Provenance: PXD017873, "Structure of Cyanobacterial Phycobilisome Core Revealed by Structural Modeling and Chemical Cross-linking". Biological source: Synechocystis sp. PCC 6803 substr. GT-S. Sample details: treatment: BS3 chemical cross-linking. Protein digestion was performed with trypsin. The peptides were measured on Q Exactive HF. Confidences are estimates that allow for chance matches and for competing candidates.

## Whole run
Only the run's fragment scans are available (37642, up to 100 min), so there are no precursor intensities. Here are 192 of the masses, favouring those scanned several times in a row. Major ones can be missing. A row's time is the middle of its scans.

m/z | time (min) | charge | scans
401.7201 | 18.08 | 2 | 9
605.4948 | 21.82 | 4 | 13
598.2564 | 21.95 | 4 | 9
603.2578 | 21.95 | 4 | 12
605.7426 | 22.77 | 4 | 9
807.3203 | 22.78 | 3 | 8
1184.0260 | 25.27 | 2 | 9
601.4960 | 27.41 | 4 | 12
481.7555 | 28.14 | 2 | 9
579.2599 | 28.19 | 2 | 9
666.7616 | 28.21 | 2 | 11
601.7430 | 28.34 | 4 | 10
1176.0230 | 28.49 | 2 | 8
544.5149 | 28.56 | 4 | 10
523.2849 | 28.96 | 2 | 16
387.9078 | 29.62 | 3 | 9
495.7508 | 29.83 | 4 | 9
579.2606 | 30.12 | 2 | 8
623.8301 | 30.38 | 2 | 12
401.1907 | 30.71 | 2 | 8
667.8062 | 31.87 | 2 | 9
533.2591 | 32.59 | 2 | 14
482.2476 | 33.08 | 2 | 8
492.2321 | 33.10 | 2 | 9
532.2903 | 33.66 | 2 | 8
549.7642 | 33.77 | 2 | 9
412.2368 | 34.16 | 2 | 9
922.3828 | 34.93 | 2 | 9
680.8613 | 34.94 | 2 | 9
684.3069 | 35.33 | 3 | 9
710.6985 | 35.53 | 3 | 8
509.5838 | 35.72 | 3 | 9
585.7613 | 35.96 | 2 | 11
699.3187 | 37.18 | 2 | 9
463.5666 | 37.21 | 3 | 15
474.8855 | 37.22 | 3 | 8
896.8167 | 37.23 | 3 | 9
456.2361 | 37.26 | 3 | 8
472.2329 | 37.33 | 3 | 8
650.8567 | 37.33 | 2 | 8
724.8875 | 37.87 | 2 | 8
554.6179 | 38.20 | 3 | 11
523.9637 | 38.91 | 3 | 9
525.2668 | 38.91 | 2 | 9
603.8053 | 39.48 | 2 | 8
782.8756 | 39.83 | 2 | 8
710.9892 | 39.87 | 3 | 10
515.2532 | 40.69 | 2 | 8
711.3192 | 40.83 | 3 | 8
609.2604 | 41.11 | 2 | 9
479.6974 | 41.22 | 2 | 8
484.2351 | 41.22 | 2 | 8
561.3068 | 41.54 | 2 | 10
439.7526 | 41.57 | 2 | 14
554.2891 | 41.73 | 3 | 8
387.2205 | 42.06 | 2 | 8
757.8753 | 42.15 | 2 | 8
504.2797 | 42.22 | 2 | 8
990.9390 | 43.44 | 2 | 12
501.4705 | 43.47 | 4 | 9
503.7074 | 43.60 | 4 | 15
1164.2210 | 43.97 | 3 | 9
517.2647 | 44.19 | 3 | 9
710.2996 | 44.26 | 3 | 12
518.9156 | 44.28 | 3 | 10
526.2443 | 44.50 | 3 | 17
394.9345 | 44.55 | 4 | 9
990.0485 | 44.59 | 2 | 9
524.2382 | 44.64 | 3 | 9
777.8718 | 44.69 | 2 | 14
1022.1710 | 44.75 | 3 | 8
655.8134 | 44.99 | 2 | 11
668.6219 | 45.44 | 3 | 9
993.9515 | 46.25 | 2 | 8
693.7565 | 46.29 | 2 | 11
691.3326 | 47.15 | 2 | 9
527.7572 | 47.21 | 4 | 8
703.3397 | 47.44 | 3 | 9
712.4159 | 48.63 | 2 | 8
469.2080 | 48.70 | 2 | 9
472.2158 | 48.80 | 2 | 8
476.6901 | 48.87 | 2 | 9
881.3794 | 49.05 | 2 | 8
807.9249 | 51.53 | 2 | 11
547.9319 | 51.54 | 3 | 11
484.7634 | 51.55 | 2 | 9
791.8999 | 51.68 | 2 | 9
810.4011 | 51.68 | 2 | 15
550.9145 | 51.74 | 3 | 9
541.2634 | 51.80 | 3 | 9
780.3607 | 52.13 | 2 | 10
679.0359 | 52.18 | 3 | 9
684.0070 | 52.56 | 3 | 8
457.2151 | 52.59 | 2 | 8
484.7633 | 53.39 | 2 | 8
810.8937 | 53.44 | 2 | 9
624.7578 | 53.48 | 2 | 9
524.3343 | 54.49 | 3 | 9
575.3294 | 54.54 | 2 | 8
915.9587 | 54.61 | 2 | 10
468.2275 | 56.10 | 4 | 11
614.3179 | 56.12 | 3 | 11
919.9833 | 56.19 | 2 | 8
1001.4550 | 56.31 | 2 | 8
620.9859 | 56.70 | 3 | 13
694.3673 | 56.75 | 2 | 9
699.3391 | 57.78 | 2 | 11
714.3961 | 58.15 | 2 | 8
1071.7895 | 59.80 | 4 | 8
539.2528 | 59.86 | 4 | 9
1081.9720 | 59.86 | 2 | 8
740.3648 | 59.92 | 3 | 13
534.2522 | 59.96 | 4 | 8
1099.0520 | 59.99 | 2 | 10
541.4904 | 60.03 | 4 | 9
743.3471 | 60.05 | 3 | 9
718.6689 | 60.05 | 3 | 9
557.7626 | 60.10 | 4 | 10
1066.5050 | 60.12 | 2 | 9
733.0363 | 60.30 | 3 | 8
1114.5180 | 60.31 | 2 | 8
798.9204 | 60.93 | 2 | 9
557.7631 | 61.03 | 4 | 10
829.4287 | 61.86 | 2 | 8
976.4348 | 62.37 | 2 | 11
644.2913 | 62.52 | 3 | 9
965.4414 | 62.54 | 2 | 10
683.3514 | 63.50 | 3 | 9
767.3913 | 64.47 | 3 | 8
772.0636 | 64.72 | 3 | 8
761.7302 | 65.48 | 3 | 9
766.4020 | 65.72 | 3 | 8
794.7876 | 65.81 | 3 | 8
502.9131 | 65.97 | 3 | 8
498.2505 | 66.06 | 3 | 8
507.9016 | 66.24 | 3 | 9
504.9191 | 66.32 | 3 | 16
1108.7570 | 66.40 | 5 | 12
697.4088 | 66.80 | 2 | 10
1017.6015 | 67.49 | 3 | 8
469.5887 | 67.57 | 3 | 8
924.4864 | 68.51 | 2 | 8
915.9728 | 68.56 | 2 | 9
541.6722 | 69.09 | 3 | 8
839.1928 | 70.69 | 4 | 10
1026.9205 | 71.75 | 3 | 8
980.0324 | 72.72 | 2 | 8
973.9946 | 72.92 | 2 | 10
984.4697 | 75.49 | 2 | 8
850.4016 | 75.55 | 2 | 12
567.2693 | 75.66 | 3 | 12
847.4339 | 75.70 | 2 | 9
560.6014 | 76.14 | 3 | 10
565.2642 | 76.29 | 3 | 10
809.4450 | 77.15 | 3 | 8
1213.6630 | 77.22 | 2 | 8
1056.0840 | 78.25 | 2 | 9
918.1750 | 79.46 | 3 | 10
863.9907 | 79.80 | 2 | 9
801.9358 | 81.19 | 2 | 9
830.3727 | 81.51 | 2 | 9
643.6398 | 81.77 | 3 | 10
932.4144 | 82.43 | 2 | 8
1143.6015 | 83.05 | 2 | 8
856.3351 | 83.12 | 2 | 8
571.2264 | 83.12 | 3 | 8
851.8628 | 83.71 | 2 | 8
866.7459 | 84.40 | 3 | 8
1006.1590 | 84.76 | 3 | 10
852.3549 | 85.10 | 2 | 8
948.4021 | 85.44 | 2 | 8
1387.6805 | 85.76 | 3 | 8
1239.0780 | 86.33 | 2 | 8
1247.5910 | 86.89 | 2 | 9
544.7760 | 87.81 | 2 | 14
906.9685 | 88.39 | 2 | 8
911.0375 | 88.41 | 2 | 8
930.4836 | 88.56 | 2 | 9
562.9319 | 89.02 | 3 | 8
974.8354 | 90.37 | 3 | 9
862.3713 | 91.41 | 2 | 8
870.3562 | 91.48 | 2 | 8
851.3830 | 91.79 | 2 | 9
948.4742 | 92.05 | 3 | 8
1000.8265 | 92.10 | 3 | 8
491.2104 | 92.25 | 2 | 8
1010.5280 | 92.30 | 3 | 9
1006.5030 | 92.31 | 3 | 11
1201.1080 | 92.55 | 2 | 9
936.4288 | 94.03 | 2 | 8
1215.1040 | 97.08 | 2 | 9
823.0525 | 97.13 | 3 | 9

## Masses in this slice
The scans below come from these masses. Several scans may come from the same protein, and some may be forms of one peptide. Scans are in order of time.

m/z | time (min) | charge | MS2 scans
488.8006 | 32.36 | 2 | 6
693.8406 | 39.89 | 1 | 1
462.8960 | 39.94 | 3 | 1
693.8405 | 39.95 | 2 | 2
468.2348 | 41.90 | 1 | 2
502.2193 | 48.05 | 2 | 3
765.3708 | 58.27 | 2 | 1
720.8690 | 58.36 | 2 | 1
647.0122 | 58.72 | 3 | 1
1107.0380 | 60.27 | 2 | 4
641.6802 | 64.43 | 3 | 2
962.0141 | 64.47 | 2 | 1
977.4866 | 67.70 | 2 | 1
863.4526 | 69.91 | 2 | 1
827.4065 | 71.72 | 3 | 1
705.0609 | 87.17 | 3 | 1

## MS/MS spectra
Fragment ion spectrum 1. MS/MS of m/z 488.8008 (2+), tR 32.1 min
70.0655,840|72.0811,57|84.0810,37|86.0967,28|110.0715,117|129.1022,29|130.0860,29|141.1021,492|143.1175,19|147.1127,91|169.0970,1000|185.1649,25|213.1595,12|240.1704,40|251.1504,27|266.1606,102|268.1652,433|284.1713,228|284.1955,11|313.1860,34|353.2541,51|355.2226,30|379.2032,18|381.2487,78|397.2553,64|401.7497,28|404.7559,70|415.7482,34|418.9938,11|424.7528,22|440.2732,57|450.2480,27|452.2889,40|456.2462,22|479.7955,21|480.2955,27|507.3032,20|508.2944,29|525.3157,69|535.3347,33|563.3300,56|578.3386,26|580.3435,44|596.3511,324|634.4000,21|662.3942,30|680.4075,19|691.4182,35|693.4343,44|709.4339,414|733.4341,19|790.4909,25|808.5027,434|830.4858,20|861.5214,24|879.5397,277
Peaks accounted for: y1 (147.1127); y2 (284.1713); y3 (397.2553); y4 (525.3157); y5 (596.3511); y6 (709.4339); y6(2+) (355.2226); y7 (808.5027); y7(2+) (404.7559); y8 (879.5397); y8(2+) (440.2732); b2 (169.0970); b3 (268.1652); b4 (381.2487); b5 (452.2889); b6 (580.3435); b7 (693.4343); b8 (830.4858); b8(2+) (415.7482); y1-H2O (129.1022); y1-NH3 (130.0860); y2-H2O (266.1606); y4-H2O (507.3032); a2 (141.1021); a3 (240.1704); a4 (353.2541); prec-H2O(2+) (479.7955); int. VL-CO (185.1649); int. VL (213.1595); int. LH (251.1504); int. AVL (284.1955); int. LAQ (313.1860); int. AQLH (450.2480); imm P (70.0655); imm V (72.0811); imm K-NH3 (84.0810); imm L/I (86.0967); imm H (110.0715)
Potential peptides:
1) PAVLAQLHK (fairly high)
Protein: Bacterial ferritin (bfrA, P24602)

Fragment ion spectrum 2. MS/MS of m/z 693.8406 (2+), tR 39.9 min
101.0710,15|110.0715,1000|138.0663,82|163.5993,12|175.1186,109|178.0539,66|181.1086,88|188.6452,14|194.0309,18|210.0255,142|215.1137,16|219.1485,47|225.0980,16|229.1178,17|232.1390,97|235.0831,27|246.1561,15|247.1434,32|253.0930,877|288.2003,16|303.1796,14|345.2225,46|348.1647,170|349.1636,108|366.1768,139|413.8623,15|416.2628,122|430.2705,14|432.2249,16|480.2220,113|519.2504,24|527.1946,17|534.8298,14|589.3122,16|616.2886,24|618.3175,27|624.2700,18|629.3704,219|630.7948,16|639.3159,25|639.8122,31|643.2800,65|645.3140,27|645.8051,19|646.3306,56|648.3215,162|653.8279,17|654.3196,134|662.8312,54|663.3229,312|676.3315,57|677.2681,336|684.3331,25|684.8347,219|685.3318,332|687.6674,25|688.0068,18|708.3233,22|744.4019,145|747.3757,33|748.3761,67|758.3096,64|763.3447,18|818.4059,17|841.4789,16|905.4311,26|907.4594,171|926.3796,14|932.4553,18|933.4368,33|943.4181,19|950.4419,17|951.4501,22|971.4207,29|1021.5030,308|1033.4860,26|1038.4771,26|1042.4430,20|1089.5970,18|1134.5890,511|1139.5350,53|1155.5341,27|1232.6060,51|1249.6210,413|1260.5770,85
Peaks accounted for: y1 (175.1186); y2 (232.1390); y3 (345.2225); y4 (416.2628); y6 (629.3704); y7 (744.4019); y8 (907.4594); y9 (1021.5030); y10 (1134.5890); y11 (1249.6210); b2 (253.0930); b3 (366.1768); b4 (480.2220); b5 (643.2800); b6 (758.3096); b8 (971.4207); b9 (1042.4430); b10 (1155.5341); y2-NH3 (215.1137); y11-NH3 (1232.6060); b2-H2O (235.0831); b3-H2O (348.1647); a2 (225.0980); prec-H2O(2+) (684.8347); prec-NH3(2+) (685.3318); int. DL (229.1178); imm H (110.0715)
Potential peptides:
1) HDLNYDNVALGR (high)
Protein: NAD(P)H-quinone oxidoreductase subunit I (ndhI, P26525)

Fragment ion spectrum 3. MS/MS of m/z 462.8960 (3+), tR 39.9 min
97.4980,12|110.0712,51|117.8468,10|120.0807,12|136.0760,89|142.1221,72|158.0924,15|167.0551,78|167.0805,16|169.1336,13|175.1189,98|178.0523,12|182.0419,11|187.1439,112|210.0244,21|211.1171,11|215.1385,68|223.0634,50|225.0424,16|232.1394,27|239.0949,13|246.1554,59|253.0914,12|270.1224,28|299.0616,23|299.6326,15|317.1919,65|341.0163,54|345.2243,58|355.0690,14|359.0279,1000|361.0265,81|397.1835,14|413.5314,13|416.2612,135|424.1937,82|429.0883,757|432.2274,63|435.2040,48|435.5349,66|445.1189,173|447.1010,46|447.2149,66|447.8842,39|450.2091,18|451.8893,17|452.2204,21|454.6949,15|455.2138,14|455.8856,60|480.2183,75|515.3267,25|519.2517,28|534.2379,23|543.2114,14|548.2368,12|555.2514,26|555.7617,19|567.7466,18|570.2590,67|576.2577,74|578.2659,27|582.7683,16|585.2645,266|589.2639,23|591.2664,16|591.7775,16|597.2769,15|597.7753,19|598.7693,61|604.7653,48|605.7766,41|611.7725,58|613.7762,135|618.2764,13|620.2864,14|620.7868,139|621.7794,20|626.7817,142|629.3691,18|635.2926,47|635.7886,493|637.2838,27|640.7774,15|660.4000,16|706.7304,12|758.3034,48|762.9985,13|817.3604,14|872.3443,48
The same neutral mass as scan 2, in a different charge state and at about the same time. Shared peaks include that scan's b2, b4, b6, y1, y2, y3, y4 and y6.
Peaks accounted for: y1 (175.1189); y2 (232.1394); y3 (345.2243); y4 (416.2612); y5 (515.3267); y6 (629.3691); b2 (253.0914); b4 (480.2183); b6 (758.3034); b7 (872.3443); b10(2+) (578.2659); y1-NH3 (158.0924); b11-H2O(2+) (597.7753); a4 (452.2204); imm H (110.0712); imm Y (136.0760)
Potential peptides:
1) HDLNYDNVALGR (fairly high)
Protein: NAD(P)H-quinone oxidoreductase subunit I (ndhI, P26525)

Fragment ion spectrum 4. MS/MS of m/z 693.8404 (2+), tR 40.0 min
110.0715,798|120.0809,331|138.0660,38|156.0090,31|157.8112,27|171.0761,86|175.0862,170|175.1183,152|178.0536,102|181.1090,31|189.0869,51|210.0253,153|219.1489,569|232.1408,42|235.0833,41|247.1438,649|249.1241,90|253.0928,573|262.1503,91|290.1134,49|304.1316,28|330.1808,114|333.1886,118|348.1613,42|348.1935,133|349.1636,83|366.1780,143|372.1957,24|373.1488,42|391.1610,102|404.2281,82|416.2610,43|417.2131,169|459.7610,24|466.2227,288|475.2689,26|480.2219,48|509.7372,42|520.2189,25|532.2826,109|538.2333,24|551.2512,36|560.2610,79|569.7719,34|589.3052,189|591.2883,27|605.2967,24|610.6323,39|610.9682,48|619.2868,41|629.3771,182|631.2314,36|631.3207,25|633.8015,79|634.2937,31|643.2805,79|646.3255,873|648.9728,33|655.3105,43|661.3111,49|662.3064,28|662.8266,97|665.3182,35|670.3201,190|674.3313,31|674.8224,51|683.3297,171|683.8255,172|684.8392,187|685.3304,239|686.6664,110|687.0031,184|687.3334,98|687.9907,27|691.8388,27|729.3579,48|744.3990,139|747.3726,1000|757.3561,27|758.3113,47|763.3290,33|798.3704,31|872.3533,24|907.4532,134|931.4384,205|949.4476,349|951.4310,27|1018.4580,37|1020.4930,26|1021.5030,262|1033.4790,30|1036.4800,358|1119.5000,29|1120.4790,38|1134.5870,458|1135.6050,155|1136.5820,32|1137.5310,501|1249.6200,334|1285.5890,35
Same neutral mass as scan 3, in a different charge state and at about the same time. Recurring here: that scan's b2, b4, b6, b7, y1, y2, y4 and y6.
Peaks accounted for: y1 (175.1183); y2 (232.1408); y4 (416.2610); y6 (629.3771); y7 (744.3990); y8 (907.4532); y9 (1021.5030); y10 (1134.5870); y11 (1249.6200); b2 (253.0928); b3 (366.1780); b4 (480.2219); b5 (643.2805); b6 (758.3113); b7 (872.3533); b2-H2O (235.0833); b3-H2O (348.1613); b10-H2O (1137.5310); prec-H2O(2+) (684.8392); prec-NH3(2+) (685.3304); imm H (110.0715)
Potential peptides:
1) HDLNYDNVALGR (high)
Protein: NAD(P)H-quinone oxidoreductase subunit I (ndhI, P26525)

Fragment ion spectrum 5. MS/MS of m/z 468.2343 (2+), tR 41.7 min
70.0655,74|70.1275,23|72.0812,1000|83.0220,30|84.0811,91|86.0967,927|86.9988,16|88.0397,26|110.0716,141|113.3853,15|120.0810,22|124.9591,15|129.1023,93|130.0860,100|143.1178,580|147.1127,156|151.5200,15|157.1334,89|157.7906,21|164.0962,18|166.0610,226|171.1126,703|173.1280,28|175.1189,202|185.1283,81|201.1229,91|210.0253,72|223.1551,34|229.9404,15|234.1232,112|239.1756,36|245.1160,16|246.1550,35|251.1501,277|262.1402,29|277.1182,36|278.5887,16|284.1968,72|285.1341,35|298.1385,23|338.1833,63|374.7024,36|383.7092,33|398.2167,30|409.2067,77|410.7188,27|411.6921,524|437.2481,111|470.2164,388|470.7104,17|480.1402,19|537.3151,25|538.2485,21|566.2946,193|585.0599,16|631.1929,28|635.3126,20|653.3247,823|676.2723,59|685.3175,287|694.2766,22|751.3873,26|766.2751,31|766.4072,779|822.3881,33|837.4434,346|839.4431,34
Peaks accounted for: y1 (147.1127); y2 (262.1402); y3 (409.2067); y4 (538.2485); y5 (685.3175); y6 (822.3881); y6(2+) (411.6921); b2 (251.1501); b3 (398.2167); y1-H2O (129.1023); y1-NH3 (130.0860); y2-NH3 (245.1160); a2 (223.1551); imm K-NH3 (84.0811); imm L/I (86.0967); imm D (88.0397); imm H (110.0716); imm F (120.0810)
Potential peptides:
1) IHFEFDK (high)
Protein: NAD(P)H-quinone oxidoreductase subunit I (ndhI, P26525)

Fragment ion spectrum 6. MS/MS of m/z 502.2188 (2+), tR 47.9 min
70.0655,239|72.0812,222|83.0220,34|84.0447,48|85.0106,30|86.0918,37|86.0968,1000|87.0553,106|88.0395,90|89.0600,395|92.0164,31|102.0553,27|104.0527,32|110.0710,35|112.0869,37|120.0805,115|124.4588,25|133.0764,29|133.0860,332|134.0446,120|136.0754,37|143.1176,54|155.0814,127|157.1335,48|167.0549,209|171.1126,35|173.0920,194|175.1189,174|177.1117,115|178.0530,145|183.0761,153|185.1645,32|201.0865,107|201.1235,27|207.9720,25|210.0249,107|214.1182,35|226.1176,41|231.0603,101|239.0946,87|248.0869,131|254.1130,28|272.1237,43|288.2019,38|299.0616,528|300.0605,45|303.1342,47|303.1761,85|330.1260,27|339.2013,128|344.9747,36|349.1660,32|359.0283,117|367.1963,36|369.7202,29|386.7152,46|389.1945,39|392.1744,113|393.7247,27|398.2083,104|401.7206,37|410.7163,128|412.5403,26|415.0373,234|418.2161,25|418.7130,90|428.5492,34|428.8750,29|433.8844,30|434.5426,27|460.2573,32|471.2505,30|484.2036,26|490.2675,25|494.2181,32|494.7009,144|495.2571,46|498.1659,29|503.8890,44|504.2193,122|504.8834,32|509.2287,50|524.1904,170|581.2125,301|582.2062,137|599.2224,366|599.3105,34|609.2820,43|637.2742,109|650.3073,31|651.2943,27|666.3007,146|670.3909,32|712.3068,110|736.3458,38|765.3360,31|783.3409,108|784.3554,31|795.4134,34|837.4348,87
Peaks accounted for: none
Potential peptides: unknown

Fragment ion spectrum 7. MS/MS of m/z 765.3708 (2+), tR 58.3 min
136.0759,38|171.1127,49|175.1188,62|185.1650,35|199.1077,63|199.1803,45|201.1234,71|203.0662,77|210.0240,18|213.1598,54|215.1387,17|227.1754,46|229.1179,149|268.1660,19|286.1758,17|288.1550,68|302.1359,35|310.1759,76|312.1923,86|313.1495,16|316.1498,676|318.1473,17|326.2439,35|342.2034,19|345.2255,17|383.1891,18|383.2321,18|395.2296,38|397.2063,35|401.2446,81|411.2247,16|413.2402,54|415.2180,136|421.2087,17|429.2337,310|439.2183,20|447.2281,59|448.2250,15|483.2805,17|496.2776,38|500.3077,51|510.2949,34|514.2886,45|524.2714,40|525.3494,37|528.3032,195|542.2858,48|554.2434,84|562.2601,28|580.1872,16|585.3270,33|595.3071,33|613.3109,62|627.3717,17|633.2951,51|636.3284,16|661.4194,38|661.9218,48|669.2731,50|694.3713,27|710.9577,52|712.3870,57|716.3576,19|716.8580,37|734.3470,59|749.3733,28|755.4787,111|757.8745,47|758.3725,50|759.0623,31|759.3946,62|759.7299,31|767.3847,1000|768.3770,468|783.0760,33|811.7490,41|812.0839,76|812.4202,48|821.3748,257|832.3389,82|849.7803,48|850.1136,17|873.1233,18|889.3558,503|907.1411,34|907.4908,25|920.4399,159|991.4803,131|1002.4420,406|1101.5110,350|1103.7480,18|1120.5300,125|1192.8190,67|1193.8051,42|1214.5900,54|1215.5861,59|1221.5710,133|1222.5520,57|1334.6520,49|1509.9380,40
Peaks accounted for: y2 (310.1759); y3 (439.2183); y4 (554.2434); y5 (669.2731); y6 (832.3389); y7 (889.3558); y8 (1002.4420); y9 (1101.5110); y10 (1214.5900); b2 (203.0662); b3 (316.1498); b4 (429.2337); b5 (528.3032); y3-H2O (421.2087); b4-H2O (411.2247); b5-H2O (510.2949); a3 (288.1550); a5 (500.3077); int. LIV (326.2439); int. DLI (342.2034); imm Y (136.0759); y10+i (1215.5861)
Potential peptides:
1) SDLIVIGYDDEYK (high)
Protein: Sll1106 protein (sll1106, P74720)

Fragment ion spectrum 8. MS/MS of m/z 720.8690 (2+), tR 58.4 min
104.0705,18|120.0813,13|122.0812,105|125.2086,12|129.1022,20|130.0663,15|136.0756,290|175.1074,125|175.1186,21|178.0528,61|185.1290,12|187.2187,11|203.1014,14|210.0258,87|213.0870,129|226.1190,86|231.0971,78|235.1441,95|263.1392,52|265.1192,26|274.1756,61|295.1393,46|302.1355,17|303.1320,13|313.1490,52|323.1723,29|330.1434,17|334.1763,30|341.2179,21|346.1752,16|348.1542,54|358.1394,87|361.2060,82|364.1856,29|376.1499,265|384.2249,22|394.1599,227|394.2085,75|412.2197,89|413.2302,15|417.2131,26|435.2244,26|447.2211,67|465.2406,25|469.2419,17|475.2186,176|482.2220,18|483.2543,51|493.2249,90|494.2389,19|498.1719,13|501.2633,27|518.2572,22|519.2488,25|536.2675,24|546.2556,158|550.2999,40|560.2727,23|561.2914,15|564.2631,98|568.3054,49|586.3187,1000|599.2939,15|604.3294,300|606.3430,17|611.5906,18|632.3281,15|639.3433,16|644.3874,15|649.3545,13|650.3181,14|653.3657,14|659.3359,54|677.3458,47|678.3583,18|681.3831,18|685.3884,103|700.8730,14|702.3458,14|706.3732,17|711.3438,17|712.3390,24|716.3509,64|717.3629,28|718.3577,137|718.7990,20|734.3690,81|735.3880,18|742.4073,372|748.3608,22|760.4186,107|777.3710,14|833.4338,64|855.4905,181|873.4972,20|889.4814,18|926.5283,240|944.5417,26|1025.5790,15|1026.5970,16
Peaks accounted for: none
Potential peptides: not identified

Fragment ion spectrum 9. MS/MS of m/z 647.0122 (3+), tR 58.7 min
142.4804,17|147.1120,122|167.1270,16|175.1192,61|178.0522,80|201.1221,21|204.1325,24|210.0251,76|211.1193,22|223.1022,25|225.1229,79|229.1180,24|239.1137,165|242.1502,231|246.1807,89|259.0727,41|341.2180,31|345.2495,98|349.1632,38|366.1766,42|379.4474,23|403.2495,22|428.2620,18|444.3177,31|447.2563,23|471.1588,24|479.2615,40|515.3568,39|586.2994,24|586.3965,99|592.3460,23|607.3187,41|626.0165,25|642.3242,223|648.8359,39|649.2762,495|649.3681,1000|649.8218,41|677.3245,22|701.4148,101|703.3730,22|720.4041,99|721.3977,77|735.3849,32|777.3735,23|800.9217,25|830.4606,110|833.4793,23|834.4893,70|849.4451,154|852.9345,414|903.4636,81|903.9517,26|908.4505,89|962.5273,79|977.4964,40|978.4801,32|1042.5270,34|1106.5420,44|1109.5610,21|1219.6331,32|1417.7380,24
Peaks accounted for: y1 (147.1120); y2 (246.1807); y3 (345.2495); y4 (444.3177); y5 (515.3568); y6 (586.3965); y7 (701.4148); y8 (830.4606); y9 (977.4964); y10 (1106.5420); y11 (1219.6331); y13(2+) (735.3849); y15(2+) (849.4451); b2 (242.1502); b3 (341.2180); b5 (607.3187); b6 (720.4041); b7 (833.4793); b8 (962.5273); b9 (1109.5610); b11(2+) (677.3245); b2-NH3 (225.1229); b6-NH3 (703.3730); int. VEH (366.1766); int. VEHL (479.2615)
Potential peptides:
1) LQVEHLIEM[Oxidation]EDAAVVVK (high)
Protein: Sll1106 protein (sll1106, P74720)

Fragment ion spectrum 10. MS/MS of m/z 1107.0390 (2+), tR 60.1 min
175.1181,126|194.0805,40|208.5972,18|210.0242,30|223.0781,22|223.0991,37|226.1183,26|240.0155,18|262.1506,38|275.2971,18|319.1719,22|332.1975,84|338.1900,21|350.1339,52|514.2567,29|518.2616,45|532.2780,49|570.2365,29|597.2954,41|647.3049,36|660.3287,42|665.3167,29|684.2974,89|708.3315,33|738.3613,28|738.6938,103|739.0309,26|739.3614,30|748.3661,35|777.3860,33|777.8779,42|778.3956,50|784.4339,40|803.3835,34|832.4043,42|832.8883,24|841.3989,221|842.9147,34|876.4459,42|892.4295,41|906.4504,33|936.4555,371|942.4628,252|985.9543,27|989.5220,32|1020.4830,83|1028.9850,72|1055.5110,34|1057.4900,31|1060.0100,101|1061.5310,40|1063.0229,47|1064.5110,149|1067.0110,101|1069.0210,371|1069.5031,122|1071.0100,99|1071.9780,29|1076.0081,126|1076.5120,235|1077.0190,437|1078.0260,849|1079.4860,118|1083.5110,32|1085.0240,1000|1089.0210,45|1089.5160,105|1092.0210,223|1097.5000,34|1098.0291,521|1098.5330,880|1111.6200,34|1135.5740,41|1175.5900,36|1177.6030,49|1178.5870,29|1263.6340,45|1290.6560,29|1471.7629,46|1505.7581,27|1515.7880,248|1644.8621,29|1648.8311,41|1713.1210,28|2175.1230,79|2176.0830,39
Peaks accounted for: none
Potential peptides: none found

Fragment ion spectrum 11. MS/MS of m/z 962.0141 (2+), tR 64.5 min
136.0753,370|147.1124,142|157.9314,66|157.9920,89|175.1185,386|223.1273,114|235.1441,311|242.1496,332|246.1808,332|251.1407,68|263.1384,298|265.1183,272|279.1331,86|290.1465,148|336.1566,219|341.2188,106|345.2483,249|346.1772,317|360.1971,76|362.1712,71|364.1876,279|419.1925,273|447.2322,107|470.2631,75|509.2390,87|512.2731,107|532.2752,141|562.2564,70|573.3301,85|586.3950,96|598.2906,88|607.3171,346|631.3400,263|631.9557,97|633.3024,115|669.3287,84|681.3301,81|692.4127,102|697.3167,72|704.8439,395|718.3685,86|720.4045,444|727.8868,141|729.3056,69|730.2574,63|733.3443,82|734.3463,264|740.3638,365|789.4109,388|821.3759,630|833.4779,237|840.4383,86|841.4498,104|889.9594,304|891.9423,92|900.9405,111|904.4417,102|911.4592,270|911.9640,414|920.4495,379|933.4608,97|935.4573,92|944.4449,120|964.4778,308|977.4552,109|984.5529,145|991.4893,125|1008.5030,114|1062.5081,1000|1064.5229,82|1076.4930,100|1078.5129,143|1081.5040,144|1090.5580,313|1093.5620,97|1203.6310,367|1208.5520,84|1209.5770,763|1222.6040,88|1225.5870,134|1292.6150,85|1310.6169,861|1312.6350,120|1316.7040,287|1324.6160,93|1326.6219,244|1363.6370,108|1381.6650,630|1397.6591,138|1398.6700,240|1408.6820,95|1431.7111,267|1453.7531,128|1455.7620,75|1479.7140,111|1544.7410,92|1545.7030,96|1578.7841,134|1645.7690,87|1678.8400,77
Against scan 9, the neutral mass is about 16.00 Da lighter. Recurring here: that scan's b3, b5, b6, b7, y1, y2, y3 and y6. Moved by the same mass, divided by the ion's charge: that scan's b9 to 1093.5620, b11(2+) to 669.3287, y10 to 1090.5580, y11 to 1203.6310, y15(2+) to 841.4498.
Peaks accounted for: y1 (147.1124); y2 (246.1808); y3 (345.2483); y6 (586.3950); y10 (1090.5580); y11 (1203.6310); y12 (1316.7040); y13 (1453.7531); y15(2+) (841.4498); b2 (242.1496); b3 (341.2188); b4 (470.2631); b5 (607.3171); b6 (720.4045); b7 (833.4779); b9 (1093.5620); b10 (1222.6040); b11(2+) (669.3287); b12 (1408.6820); b12(2+) (704.8439); b13 (1479.7140); b13(2+) (740.3638); b14 (1578.7841); a6 (692.4127)
Potential peptides:
1) LQVEHLIEMEDAAVVVK (high)
Protein: Sll1106 protein (sll1106, P74720)

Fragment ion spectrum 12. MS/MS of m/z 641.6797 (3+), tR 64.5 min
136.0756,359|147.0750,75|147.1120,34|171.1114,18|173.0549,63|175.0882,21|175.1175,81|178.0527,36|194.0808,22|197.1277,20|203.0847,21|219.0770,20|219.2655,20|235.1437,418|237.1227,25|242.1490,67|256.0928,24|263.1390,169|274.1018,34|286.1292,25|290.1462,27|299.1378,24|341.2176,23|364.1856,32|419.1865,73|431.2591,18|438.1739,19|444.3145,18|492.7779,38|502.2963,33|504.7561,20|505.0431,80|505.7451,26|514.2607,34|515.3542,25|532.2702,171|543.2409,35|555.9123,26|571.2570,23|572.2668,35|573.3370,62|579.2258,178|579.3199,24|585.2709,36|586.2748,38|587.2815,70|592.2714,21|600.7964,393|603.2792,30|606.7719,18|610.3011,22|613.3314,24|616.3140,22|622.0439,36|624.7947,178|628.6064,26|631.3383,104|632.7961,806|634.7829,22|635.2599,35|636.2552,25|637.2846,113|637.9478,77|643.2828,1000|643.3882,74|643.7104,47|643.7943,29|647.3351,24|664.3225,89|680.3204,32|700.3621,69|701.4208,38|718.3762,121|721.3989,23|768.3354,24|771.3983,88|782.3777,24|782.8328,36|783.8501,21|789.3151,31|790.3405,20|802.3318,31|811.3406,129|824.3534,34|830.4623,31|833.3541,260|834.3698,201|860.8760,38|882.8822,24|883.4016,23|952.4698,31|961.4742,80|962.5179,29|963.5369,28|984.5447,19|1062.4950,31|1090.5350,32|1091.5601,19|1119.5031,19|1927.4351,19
The same neutral mass as scan 11, in a different charge state and at about the same time. Recurring here: scan 11's b2, b3, y1 and y10.
Peaks accounted for: y1 (147.1120); y4 (444.3145); y5 (515.3542); y7 (701.4208); y8 (830.4623); y10 (1090.5350); b2 (242.1490); b3 (341.2176); b8 (962.5179); y13-H2O(2+) (718.3762)
Potential peptides:
1) LQVEHLIEMEDAAVVVK (fairly high)
Protein: Sll1106 protein (sll1106, P74720)

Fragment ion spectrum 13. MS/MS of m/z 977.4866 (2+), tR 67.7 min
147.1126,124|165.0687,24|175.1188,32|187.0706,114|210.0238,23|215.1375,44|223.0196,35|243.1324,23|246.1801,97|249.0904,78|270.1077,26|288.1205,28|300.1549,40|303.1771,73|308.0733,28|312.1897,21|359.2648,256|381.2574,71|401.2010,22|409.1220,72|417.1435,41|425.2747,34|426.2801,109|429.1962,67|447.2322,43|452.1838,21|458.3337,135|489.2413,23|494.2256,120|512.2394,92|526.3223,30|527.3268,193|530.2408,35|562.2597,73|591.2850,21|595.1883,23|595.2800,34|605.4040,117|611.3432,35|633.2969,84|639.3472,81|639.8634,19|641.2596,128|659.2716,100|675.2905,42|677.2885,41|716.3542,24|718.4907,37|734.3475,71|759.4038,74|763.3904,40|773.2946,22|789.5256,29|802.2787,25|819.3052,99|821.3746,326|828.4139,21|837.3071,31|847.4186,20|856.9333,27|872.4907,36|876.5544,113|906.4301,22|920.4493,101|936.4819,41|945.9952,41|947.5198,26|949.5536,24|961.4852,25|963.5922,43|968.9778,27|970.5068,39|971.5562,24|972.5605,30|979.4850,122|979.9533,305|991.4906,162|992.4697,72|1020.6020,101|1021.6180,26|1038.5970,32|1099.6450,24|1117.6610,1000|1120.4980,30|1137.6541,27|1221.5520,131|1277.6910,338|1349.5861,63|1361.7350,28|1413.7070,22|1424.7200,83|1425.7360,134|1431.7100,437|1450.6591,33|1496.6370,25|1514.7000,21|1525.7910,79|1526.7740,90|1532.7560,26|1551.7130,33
Peaks accounted for: y1 (147.1126); y2 (246.1801); y3 (359.2648); y4 (458.3337); y5 (605.4040); y6 (718.4907); y7 (789.5256); y8 (876.5544); y9 (963.5922); y10 (1020.6020); y11 (1117.6610); y12 (1277.6910); y12(2+) (639.3472); y13 (1424.7200); y14 (1525.7910); y14(2+) (763.3904); b2 (243.1324); b3 (300.1549); b4 (429.1962); b5 (530.2408); b6 (677.2885); b7 (837.3071); b13 (1349.5861); b14 (1496.6370); y11-H2O (1099.6450); y16-H2O(2+) (847.4186); b5-H2O (512.2394); b6-H2O (659.2716); b7-H2O (819.3052); a2 (215.1375); a4 (401.2010); prec-NH3(2+) (968.9778); int. GE (187.0706); int. TM[Oxidation] (249.0904); int. GET-H2O (270.1077); int. GET (288.1205); int. M[Oxidation]C[Carbamidomethyl] (308.0733); int. TM[Oxidation]C[Carbamidomethyl] (409.1220)
Potential peptides:
1) ELGETM[Oxidation]C[Carbamidomethyl]PGSSALFVLVK (high)
Protein: Sll1106 protein (sll1106, P74720)

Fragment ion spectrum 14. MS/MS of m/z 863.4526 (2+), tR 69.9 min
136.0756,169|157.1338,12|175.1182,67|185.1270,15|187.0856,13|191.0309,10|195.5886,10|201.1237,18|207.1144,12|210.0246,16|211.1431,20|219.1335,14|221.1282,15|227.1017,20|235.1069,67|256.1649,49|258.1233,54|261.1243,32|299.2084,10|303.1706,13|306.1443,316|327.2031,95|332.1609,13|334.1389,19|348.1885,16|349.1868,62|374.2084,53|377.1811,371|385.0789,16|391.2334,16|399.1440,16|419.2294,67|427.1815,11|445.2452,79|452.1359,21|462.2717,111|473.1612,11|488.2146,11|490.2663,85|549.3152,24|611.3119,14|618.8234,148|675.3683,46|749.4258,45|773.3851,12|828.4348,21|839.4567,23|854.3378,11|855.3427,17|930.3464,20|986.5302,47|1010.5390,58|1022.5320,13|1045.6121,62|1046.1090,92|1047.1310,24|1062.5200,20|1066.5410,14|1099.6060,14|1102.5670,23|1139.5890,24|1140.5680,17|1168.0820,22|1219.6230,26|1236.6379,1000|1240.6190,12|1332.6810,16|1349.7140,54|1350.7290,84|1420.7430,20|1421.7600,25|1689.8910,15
Peaks accounted for: y1 (175.1182); y4 (549.3152); y6 (749.4258); y8 (1010.5390); y9 (1139.5890); y10 (1236.6379); y10(2+) (618.8234); y11 (1349.7140); y11(2+) (675.3683); y12 (1420.7430); b3 (306.1443); b4 (377.1811); b5 (490.2663); y10-NH3 (1219.6230); y11-NH3 (1332.6810); a4 (349.1868); a5 (462.2717); int. AL-CO (157.1338); int. AL (185.1270); int. TV (201.1237); int. AY-CO (207.1144); int. LP (211.1431); int. PE (227.1017); int. AY (235.1069); int. YAL (348.1885); int. AYAL (419.2294); int. YALP (445.2452); int. PENF (488.2146); imm Y (136.0756); y11+i (1350.7290)
Potential peptides:
1) AAYALPENFTVQFVR (high)
Protein: Sll1570 protein (sll1570, P73217)

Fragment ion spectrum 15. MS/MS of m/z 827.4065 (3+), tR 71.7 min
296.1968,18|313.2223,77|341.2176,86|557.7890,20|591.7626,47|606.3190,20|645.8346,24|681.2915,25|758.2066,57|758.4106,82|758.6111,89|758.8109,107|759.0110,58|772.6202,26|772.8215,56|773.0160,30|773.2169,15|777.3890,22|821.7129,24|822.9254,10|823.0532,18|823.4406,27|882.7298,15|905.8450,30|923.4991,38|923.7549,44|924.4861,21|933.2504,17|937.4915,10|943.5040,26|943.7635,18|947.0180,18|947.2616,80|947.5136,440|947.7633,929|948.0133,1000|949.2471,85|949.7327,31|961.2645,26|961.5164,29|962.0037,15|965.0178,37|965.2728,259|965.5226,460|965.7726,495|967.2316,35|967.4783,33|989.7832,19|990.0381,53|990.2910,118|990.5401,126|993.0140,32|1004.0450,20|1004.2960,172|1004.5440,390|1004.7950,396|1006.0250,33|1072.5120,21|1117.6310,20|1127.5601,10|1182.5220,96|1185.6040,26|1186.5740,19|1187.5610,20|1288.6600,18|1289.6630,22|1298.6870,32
Peaks accounted for: none
Potential peptides: none found

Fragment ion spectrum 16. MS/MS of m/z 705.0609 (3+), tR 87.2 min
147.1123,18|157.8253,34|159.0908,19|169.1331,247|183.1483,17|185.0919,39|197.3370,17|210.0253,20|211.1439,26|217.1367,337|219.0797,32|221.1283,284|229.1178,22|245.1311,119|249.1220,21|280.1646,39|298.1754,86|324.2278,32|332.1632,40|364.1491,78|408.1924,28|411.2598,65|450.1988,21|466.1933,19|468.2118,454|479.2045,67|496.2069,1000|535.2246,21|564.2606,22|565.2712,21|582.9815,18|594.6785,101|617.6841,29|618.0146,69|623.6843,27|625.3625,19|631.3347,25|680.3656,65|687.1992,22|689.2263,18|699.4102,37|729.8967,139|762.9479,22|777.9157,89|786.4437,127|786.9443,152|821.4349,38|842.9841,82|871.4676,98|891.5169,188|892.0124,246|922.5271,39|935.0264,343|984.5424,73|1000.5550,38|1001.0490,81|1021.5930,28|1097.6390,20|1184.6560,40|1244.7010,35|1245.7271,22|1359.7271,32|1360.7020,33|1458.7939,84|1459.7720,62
Peaks accounted for: y1 (147.1123); y6 (699.4102); y8 (871.4676); y9 (984.5424); y10 (1097.6390); y11 (1244.7010); y12 (1359.7271); y12(2+) (680.3656); y13 (1458.7939); y13(2+) (729.8967); y14(2+) (786.4437); y15(2+) (842.9841); y16(2+) (891.5169); y16(3+) (594.6785); y17(2+) (935.0264); y17(3+) (623.6843); y18(2+) (1000.5550); b2 (245.1311); b3 (332.1632); a2 (217.1367); int. SPL-H2O (280.1646); int. SPL (298.1754); int. PLI (324.2278); int. SPLI (411.2598); y14(2+)+i (786.9443); y16(2+)+i (892.0124); y18(2+)+i (1001.0490)
Potential peptides:
1) IMSPLIVDFLLGDRPLGEK (high)
Protein: Sll1570 protein (sll1570, P73217)

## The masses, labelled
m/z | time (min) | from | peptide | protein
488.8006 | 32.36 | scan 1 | PAVLAQLHK | bfrA
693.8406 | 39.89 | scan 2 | HDLNYDNVALGR | ndhI
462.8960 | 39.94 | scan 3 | HDLNYDNVALGR | ndhI
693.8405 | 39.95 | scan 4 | HDLNYDNVALGR | ndhI
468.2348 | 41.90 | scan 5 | IHFEFDK | ndhI
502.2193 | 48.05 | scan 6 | unassigned | -
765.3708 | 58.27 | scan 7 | SDLIVIGYDDEYK | Sll1106 protein (P74720)
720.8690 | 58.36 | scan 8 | unassigned | -
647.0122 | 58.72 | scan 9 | LQVEHLIEM[Oxidation]EDAAVVVK | Sll1106 protein (P74720)
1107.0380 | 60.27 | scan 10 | unassigned | -
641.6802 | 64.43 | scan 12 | LQVEHLIEMEDAAVVVK | Sll1106 protein (P74720)
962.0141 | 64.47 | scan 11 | LQVEHLIEMEDAAVVVK | Sll1106 protein (P74720)
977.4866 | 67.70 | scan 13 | ELGETM[Oxidation]C[Carbamidomethyl]PGSSALFVLVK | Sll1106 protein (P74720)
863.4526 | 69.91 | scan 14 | AAYALPENFTVQFVR | Sll1570 protein (P73217)
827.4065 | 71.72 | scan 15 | unassigned | -
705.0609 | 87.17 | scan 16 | IMSPLIVDFLLGDRPLGEK | Sll1570 protein (P73217)

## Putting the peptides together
- Scans 2, 3, 4 and 5: 2 peptides of NAD(P)H-quinone oxidoreductase subunit I (ndhI, P26525). These scans cover residues 58-64 and 134-145 of its 193 residues.
- Scans 7, 9, 11, 12 and 13: 3 peptides of Sll1106 protein (sll1106, P74720). These scans cover residues 2-14, 25-41 and 106-123 of its 171 residues.
- Scans 14 and 16: 2 peptides of Sll1570 protein (sll1570, P73217). These scans cover residues 70-88 and 171-185 of its 243 residues.